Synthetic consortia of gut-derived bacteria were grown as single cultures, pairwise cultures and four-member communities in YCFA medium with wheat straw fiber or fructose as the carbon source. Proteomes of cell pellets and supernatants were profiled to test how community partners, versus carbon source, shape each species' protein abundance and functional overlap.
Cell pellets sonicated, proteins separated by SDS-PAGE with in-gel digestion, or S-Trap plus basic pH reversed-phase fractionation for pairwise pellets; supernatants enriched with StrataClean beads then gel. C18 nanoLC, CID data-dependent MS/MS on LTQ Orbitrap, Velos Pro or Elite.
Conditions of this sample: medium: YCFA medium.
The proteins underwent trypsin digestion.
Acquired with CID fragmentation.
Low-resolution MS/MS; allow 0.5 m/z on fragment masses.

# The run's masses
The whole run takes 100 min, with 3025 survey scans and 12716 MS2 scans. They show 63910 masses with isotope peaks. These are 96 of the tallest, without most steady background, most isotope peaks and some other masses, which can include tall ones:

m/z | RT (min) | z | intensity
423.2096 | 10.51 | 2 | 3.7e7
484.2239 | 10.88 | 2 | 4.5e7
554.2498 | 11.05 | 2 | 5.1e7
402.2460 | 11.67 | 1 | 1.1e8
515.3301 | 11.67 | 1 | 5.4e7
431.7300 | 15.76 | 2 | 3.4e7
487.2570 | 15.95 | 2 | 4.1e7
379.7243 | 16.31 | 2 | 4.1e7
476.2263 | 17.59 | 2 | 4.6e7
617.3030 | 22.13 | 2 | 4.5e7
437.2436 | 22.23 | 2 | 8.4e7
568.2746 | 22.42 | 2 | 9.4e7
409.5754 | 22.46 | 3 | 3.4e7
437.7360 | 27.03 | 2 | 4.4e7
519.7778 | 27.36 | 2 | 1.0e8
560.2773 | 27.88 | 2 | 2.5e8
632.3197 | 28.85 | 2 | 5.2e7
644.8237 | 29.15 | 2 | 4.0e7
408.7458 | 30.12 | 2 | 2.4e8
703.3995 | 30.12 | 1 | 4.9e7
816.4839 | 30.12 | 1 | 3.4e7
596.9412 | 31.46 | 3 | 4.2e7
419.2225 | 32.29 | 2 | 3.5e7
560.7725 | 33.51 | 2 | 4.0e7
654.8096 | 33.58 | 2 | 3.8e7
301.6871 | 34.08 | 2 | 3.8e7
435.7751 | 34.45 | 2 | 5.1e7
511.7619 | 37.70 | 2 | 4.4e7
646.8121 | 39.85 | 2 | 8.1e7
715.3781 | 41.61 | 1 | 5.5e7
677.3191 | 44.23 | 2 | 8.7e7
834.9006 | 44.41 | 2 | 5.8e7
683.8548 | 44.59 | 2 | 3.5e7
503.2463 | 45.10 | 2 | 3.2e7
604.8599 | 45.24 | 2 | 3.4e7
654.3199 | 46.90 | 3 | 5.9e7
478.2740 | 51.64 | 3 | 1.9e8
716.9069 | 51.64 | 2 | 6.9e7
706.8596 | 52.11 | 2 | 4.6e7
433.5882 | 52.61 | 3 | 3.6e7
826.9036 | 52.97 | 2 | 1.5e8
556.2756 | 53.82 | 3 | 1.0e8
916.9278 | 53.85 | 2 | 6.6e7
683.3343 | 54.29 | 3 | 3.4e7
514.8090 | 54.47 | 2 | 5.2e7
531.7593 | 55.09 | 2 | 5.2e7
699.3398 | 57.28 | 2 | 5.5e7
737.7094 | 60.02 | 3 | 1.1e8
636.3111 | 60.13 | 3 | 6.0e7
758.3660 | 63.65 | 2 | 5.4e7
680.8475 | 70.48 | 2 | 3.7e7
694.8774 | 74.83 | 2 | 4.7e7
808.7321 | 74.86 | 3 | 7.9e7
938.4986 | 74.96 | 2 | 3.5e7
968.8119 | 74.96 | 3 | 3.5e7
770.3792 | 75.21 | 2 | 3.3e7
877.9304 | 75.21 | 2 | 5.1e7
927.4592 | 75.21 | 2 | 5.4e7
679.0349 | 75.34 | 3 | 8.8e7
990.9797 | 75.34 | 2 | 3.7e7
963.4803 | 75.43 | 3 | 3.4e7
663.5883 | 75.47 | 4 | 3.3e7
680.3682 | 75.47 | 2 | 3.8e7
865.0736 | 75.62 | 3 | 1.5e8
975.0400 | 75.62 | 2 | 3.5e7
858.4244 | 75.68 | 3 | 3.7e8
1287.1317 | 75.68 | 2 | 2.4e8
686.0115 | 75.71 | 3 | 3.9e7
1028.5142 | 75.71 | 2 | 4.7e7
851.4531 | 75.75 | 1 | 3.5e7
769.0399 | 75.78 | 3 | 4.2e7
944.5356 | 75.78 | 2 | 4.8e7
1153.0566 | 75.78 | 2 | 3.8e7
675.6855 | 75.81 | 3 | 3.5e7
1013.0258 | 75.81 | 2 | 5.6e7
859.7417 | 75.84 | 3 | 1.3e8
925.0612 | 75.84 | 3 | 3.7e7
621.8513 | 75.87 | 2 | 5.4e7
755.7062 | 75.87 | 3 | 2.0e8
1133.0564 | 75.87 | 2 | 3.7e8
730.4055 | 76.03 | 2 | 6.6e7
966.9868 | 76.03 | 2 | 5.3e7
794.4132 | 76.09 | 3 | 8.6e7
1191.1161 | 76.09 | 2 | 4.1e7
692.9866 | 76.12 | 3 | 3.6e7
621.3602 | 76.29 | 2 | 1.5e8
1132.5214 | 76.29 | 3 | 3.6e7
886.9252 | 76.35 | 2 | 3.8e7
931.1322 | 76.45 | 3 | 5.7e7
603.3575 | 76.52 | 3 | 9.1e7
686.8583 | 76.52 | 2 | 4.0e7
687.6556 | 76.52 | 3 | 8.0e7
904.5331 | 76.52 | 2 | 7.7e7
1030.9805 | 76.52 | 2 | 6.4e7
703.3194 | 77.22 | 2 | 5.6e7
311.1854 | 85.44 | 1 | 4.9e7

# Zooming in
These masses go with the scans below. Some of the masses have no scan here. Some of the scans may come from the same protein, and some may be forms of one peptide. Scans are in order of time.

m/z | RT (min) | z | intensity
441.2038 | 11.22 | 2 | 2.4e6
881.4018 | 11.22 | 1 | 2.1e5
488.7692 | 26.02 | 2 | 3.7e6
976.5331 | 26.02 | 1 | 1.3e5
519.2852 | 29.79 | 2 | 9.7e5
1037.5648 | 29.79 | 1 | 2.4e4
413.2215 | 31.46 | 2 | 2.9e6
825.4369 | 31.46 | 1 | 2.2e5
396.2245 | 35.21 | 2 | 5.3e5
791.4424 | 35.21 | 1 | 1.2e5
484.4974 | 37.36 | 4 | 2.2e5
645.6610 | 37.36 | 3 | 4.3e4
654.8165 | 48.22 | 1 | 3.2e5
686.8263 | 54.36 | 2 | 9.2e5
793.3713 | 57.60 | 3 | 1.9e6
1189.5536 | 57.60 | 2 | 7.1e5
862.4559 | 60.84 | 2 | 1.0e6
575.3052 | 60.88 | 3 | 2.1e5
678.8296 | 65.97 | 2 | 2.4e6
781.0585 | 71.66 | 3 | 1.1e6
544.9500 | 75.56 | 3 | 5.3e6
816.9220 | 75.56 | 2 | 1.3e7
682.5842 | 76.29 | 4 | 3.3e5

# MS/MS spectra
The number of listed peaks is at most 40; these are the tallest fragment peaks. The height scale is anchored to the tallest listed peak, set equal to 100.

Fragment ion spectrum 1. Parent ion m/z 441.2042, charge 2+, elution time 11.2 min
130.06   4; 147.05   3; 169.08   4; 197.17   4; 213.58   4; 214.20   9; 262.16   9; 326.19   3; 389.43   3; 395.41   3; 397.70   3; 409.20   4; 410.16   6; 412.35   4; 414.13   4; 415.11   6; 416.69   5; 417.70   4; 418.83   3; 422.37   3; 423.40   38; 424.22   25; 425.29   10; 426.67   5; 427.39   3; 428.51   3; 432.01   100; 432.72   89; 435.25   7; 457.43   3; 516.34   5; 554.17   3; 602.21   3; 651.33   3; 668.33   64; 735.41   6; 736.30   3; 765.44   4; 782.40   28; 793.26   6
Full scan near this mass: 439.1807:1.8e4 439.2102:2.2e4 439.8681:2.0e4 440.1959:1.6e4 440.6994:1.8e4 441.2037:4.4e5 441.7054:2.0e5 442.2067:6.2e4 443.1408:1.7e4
Peak assignments: y1-NH3 130.06; y1 147.05; b2-NH3 197.17; b2 214.20; y2 262.16; y3 425.29; parent-H2O^2+ 432.01; y5-NH3 651.33; y5 668.33; b6 735.41; b6 13C 736.30; y6-NH3 765.44; y6 782.40
Top hit: VNNEYDK
Assignment confidence: 0.99
Protein: 5'-nucleotidase (SAMN02745229_03951, A0A1M6FPE3, Butyrivibrio fibrisolvens)

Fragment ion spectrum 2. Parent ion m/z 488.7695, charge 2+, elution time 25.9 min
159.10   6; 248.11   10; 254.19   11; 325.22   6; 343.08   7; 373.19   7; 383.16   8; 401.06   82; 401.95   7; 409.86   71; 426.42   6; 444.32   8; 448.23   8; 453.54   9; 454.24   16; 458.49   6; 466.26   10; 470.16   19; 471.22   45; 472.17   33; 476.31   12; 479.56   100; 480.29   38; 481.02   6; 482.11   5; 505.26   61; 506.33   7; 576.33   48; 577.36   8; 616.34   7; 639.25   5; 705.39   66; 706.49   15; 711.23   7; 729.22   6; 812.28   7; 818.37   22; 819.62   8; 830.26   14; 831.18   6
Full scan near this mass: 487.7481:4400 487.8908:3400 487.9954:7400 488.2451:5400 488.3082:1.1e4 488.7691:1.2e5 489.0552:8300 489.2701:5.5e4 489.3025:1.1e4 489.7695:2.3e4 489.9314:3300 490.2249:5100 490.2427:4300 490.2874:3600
Peak assignments: b2 159.10; y2 248.11; b3-H2O 254.19; a4 373.19; b4-H2O 383.16; b4 401.06; b4 13C 401.95; y8^2+ 409.86; y4 448.23; y9^2+ 453.54; b5-H2O 454.24; parent-H2O^2+ 479.56; y5 505.26; y5 13C 506.33; y6 576.33; y6 13C 577.36; b7 616.34; y7 705.39; y7 13C 706.49; b8-H2O 711.23; b8 729.22; b9-H2O 812.28; y8 818.37; b9 830.26; b9 13C 831.18
Top hit: ASIEAGSITK
Assignment confidence: 0.99
Protein: 5'-nucleotidase (SAMN02745229_03951, A0A1M6FPE3, Butyrivibrio fibrisolvens)

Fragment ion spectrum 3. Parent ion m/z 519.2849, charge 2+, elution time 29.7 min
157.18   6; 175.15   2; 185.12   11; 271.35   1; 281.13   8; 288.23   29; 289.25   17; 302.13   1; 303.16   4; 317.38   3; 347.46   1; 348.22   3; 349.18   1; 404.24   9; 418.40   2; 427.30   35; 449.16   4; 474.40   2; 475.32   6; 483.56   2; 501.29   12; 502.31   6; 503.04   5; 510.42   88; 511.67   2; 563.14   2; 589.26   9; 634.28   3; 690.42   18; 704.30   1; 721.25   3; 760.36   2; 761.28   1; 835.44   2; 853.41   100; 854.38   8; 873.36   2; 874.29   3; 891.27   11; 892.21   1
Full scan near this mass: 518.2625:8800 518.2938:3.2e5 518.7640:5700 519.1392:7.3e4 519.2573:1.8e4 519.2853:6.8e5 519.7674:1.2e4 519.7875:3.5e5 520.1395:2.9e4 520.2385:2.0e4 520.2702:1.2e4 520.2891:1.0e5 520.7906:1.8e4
Peak assignments: a2 157.18; b2 185.12; y3 317.38; b3 348.22; y4 404.24; y8-H2O^2+ 418.40; y8^2+ 427.30; b4 449.16; y5 475.32; parent-H2O^2+ 510.42; y6 589.26; b6 634.28; y7 690.42; b7 721.25; y8 853.41; y8 13C 854.38; b9-NH3 874.29; b9 891.27; b9 13C 892.21
Top hit: AIYTNASGLK
Assignment confidence: 0.99
Protein: 5'-nucleotidase (SAMN02745229_03951, A0A1M6FPE3, Butyrivibrio fibrisolvens)

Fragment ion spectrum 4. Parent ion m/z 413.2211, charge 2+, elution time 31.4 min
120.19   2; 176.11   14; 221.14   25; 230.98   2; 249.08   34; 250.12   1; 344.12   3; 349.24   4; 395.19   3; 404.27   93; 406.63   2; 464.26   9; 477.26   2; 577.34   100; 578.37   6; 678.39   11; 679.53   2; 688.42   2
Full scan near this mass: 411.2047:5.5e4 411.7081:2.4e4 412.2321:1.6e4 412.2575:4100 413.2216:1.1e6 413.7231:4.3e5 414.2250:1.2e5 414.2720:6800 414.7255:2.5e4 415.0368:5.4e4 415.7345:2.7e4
Peak assignments: a2 221.14; b2 249.08; b3-H2O 344.12; y3 349.24; parent-H2O^2+ 404.27; y4 464.26; b4 477.26; y5 577.34; y6 678.39; y6 13C 679.53
Top hit: FTIDTTK
Assignment confidence: 0.99
Protein: 5'-nucleotidase (SAMN02745229_03951, A0A1M6FPE3, Butyrivibrio fibrisolvens)

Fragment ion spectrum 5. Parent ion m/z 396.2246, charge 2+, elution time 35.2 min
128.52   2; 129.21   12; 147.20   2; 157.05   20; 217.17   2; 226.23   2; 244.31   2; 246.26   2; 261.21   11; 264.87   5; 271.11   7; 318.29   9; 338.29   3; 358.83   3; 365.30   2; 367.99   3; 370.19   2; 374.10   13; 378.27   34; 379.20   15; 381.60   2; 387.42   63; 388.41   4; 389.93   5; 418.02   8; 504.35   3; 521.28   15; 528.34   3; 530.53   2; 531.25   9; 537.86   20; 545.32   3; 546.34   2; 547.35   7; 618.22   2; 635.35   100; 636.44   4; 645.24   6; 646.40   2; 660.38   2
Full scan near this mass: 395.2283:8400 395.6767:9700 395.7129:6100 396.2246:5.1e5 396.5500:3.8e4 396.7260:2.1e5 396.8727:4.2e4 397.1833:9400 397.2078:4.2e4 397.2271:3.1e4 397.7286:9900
Peak assignments: a2 or y1-H2O 129.21; y1 147.20; b2 157.05; y2 261.21; b3 271.11; y5^2+ 318.29; y3 374.10; parent-H2O^2+ 387.42; y4 521.28; b5 531.25; y5-NH3 618.22; y5 635.35; y5 13C 636.44; b6 645.24; b6 13C 646.40
Top hit: GVNFLNK
Assignment confidence: 0.95
Protein: 5'-nucleotidase (SAMN02745229_03951, A0A1M6FPE3, Butyrivibrio fibrisolvens)

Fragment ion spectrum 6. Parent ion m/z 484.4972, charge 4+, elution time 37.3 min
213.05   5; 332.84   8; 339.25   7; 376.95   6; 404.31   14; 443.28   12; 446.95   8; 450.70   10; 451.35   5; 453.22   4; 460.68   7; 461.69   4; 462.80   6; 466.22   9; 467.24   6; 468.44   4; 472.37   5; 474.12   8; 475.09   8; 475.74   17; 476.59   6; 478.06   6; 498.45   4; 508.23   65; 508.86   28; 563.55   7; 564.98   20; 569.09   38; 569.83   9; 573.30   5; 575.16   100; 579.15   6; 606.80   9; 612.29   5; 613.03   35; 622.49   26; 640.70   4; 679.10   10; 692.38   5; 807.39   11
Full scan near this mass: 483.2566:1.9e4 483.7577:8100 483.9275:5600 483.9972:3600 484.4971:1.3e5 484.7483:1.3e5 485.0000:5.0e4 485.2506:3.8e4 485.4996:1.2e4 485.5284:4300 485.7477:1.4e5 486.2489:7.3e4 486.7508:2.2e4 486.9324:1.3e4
Peak assignments: b2 213.05; b8^2+ 404.31; y4 443.28; y8^2+ 450.70; b9^2+ 460.68; b5 or y9^2+ 508.23; y10^2+ 564.98; y16-H2O^3+ 569.09; y16^3+ 575.16; b6 579.15; y17^3+ 613.03; y11^2+ 622.49; y12^2+ 679.10; b7 692.38; b8 807.39
Top hit: VLGHTAIDLN(+0.98)GERDPGNR
Assignment confidence: 0.95
Protein: 5'-nucleotidase (SAMN02745229_03951, A0A1M6FPE3, Butyrivibrio fibrisolvens)

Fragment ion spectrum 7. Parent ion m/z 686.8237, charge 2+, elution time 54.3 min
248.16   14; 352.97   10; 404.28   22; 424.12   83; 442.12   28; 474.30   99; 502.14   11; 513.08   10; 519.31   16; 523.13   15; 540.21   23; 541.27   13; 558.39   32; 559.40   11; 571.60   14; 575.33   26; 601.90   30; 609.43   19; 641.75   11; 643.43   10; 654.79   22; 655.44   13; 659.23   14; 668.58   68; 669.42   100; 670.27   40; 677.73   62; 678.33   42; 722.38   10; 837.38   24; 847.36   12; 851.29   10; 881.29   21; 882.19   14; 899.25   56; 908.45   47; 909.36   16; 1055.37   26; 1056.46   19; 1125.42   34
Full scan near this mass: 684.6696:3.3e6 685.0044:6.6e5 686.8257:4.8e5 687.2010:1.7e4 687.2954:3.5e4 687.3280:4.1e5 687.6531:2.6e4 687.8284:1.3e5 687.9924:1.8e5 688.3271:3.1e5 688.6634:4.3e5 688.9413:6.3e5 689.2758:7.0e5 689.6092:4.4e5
Peak assignments: y2 248.16; y6^2+ 352.97; y4 474.30; y5 575.33; y10^2+ 601.90; b6 669.42; b6 13C 670.27; parent-H2O^2+ 677.73; y7 851.29; b8-H2O 881.29; b8-H2O 13C 882.19; b8 899.25; y8 908.45; y8 13C 909.36; y9 1055.37; y9 13C 1056.46; b10 1125.42
Top hit: IGFFGM(+15.99)ETPETK
Assignment confidence: 0.99
Protein: 5'-nucleotidase (SAMN02745229_03951, A0A1M6FPE3, Butyrivibrio fibrisolvens)

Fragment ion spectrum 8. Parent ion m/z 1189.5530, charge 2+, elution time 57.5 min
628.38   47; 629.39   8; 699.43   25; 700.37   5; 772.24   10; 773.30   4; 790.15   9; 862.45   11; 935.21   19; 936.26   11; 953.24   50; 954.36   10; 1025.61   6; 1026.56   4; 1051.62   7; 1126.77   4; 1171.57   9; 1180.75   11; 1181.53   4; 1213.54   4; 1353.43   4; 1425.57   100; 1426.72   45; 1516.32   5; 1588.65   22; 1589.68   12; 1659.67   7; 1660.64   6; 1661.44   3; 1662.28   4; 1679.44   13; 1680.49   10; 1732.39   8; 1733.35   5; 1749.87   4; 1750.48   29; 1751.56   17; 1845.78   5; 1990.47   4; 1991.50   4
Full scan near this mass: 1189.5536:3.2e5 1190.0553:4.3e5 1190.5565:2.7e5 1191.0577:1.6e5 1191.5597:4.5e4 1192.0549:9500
Peak assignments: y6 628.38; y6 13C 629.39; y7 699.43; y7 13C 700.37; b7-H2O 772.24; b7 790.15; y8 862.45; b8-H2O 935.21; b8 953.24; b8 13C 954.36; y9 1025.61; y9 13C 1026.56; y19^2+ 1051.62; parent-H2O^2+ 1180.75; y11 1213.54; b12 1353.43; y13 1425.57; y13 13C 1426.72; b13 1516.32; y14 1588.65; y14 13C 1589.68; y15 1659.67; y15 13C 1660.64; b14 1679.44; b14 13C 1680.49; b15 1750.48; b15 13C 1751.56; y17 1845.78
Top hit: EFQQGEAYPDSTYYAPAAITR
Assignment confidence: 0.99
Protein: 5'-nucleotidase (SAMN02745229_03951, A0A1M6FPE3, Butyrivibrio fibrisolvens)

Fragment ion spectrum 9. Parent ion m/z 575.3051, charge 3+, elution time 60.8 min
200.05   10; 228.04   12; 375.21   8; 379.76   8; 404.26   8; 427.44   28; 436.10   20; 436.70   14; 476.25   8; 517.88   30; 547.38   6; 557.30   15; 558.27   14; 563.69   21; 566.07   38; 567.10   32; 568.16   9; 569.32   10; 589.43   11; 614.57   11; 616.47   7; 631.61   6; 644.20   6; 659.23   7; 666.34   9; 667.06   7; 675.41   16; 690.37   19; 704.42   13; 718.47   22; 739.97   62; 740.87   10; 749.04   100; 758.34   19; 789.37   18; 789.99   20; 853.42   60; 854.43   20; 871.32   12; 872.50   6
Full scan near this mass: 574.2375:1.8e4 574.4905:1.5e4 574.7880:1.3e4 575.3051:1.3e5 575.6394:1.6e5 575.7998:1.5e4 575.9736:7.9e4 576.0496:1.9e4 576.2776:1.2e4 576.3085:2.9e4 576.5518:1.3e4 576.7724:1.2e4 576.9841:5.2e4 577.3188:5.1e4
Against scan 3, this peptide measures about 686.34 Da heavier. Recurring here: that scan's y4, y6, y7 and y8. Moved by the same mass: that scan's b2 to 871.32 (b8 here).
Peak assignments: a2 200.05; b2 228.04; b3 375.21; y4 404.26; y8^2+ or b8-H2O^2+ 427.44; b8^2+ 436.10; b4 476.25; b9^2+ 517.88; parent-H2O^3+ 569.32; y6 589.43; a6 659.23; y13-H2O^2+ 666.34; y13^2+ 675.41; y7 690.37; b13^2+ 704.42; y14-H2O^2+ 739.97; y14^2+ 749.04; b7 758.34; b15^2+ 789.37; y8 853.42; y8 13C 854.43; b8 871.32; b8 13C 872.50
Top hit: NLFTPNAIYTNASGLK
Assignment confidence: 0.99
Protein: 5'-nucleotidase (SAMN02745229_03951, A0A1M6FPE3, Butyrivibrio fibrisolvens)

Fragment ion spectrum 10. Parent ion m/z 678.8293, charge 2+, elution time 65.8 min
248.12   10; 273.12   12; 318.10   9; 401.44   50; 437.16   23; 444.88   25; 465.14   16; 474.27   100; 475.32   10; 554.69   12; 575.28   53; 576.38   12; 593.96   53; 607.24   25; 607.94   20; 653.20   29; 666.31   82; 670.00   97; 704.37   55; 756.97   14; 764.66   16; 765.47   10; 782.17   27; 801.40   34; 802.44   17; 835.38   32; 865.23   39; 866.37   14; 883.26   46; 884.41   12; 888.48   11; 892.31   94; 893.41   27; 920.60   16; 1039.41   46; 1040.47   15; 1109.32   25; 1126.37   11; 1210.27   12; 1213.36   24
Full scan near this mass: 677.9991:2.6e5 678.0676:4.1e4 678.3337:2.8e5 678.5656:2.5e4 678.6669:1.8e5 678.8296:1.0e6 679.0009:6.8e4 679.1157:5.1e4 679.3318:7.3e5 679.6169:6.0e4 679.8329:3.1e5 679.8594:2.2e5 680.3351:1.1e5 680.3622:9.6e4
Relative to scan 7, the neutral mass is about 15.99 Da lighter. The peaks in common include scan 7's y2, y4 and y5. Moved by the same mass: scan 7's b6 to 653.20, b8 to 883.26, b10 to 1109.32, y7 to 835.38, y8 to 892.31.
Peak assignments: y2 248.12; b3 318.10; a4 437.16; b4 465.14; y4 474.27; y4 13C 475.32; y5 575.28; y5 13C 576.38; y10^2+ 593.96; b6 653.20; parent-H2O^2+ 670.00; y6 704.37; b7 782.17; y7 835.38; b8-H2O 865.23; b8-H2O 13C 866.37; b8 883.26; b8 13C 884.41; y8 892.31; y8 13C 893.41; y9 1039.41; y9 13C 1040.47; b10 1109.32; b11 1210.27
Top hit: IGFFGMETPETK
Assignment confidence: 0.99
Protein: 5'-nucleotidase (SAMN02745229_03951, A0A1M6FPE3, Butyrivibrio fibrisolvens)

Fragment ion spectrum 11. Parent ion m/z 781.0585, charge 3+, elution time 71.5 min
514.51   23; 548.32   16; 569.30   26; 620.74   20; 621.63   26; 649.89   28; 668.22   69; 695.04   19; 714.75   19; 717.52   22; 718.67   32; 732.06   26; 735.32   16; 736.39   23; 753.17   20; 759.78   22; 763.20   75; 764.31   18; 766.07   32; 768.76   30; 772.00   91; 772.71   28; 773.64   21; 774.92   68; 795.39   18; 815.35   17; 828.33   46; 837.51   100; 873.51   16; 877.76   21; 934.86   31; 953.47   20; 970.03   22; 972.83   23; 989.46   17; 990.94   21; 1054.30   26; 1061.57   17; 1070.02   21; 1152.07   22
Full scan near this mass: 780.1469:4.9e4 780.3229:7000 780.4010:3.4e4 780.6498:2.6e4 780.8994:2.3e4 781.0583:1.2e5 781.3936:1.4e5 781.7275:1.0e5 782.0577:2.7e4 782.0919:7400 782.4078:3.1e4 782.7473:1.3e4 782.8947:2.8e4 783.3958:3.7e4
Peak assignments: b6 569.30; b7 668.22; b14^2+ 695.04; y7 795.39; y16^2+ 837.51; y9 953.47
Top hit: GADVILVDAGDFSQGTPYVSTTK
Assignment confidence: 0.60
Close rivals: other (prob. 0.40)
Protein: 5'-nucleotidase (SAMN02745229_03951, A0A1M6FPE3, Butyrivibrio fibrisolvens), if the peptide is right

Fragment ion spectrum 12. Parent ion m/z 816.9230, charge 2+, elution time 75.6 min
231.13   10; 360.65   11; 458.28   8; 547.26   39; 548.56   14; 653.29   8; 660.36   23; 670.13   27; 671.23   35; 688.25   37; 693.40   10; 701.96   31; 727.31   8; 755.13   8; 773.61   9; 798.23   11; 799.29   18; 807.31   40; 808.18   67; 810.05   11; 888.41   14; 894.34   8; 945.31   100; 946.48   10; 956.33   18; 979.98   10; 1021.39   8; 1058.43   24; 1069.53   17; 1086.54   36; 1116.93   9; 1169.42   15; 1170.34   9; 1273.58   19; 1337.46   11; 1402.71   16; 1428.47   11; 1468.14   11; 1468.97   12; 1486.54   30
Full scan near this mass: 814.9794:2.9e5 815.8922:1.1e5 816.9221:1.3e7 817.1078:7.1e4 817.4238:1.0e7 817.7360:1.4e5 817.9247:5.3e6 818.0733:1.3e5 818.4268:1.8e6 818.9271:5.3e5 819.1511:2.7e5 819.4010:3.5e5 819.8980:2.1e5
Peak assignments: b2 231.13; y5 547.26; y6 660.36; b6-H2O 670.13; b6-NH3 671.23; b6 688.25; y13^2+ 701.96; b7-H2O 727.31; parent-H2O^2+ 808.18; y8 888.41; y9 945.31; y9 13C 946.48; b9-NH3 956.33; y10 or a10 1058.43; b10-NH3 1069.53; b10 1086.54; b11-H2O 1169.42; b11-H2O 13C 1170.34; y12 1273.58; y13 1402.71; b14 1486.54
Top hit: TEETNLGDLITDAIK
Assignment confidence: 0.99
Protein: 5'-nucleotidase (SAMN02745229_03951, A0A1M6FPE3, Butyrivibrio fibrisolvens)

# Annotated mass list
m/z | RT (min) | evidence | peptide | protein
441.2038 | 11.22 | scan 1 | VNNEYDK | 5'-nucleotidase (A0A1M6FPE3)
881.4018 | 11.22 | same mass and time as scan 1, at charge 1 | VNNEYDK | 5'-nucleotidase (A0A1M6FPE3)
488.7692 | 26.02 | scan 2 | ASIEAGSITK | 5'-nucleotidase (A0A1M6FPE3)
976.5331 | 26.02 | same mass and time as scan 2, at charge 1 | ASIEAGSITK | 5'-nucleotidase (A0A1M6FPE3)
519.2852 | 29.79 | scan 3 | AIYTNASGLK | 5'-nucleotidase (A0A1M6FPE3)
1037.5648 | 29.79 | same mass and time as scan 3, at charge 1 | AIYTNASGLK | 5'-nucleotidase (A0A1M6FPE3)
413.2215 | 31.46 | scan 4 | FTIDTTK | 5'-nucleotidase (A0A1M6FPE3)
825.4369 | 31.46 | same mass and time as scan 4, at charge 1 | FTIDTTK | 5'-nucleotidase (A0A1M6FPE3)
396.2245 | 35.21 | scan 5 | GVNFLNK | 5'-nucleotidase (A0A1M6FPE3)
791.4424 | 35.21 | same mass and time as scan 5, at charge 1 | GVNFLNK | 5'-nucleotidase (A0A1M6FPE3)
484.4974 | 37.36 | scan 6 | VLGHTAIDLN(+0.98)GERDPGNR | 5'-nucleotidase (A0A1M6FPE3)
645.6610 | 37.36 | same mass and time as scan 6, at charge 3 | VLGHTAIDLN(+0.98)GERDPGNR | 5'-nucleotidase (A0A1M6FPE3)
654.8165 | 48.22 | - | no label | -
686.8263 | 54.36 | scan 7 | IGFFGM(+15.99)ETPETK | 5'-nucleotidase (A0A1M6FPE3)
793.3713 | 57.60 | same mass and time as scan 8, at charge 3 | EFQQGEAYPDSTYYAPAAITR | 5'-nucleotidase (A0A1M6FPE3)
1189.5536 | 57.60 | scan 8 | EFQQGEAYPDSTYYAPAAITR | 5'-nucleotidase (A0A1M6FPE3)
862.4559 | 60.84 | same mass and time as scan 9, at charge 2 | NLFTPNAIYTNASGLK | 5'-nucleotidase (A0A1M6FPE3)
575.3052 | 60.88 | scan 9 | NLFTPNAIYTNASGLK | 5'-nucleotidase (A0A1M6FPE3)
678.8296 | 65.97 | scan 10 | IGFFGMETPETK | 5'-nucleotidase (A0A1M6FPE3)
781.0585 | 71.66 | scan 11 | GADVILVDAGDFSQGTPYVSTTK (uncertain) | 5'-nucleotidase (A0A1M6FPE3), if the peptide is right
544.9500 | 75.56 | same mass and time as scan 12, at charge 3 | TEETNLGDLITDAIK | 5'-nucleotidase (A0A1M6FPE3)
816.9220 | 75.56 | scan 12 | TEETNLGDLITDAIK | 5'-nucleotidase (A0A1M6FPE3)
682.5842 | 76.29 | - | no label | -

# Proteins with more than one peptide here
- Scans 1, 2, 3, 4, 5, 6, 7, 8, 9, 10 and 12: 10 peptides of 5'-nucleotidase (SAMN02745229_03951, A0A1M6FPE3, Butyrivibrio fibrisolvens). These scans cover residues 157-184, 194-200, 322-361, 389-398 and 447-474 of its 554 residues. Scan 11 may belong here too.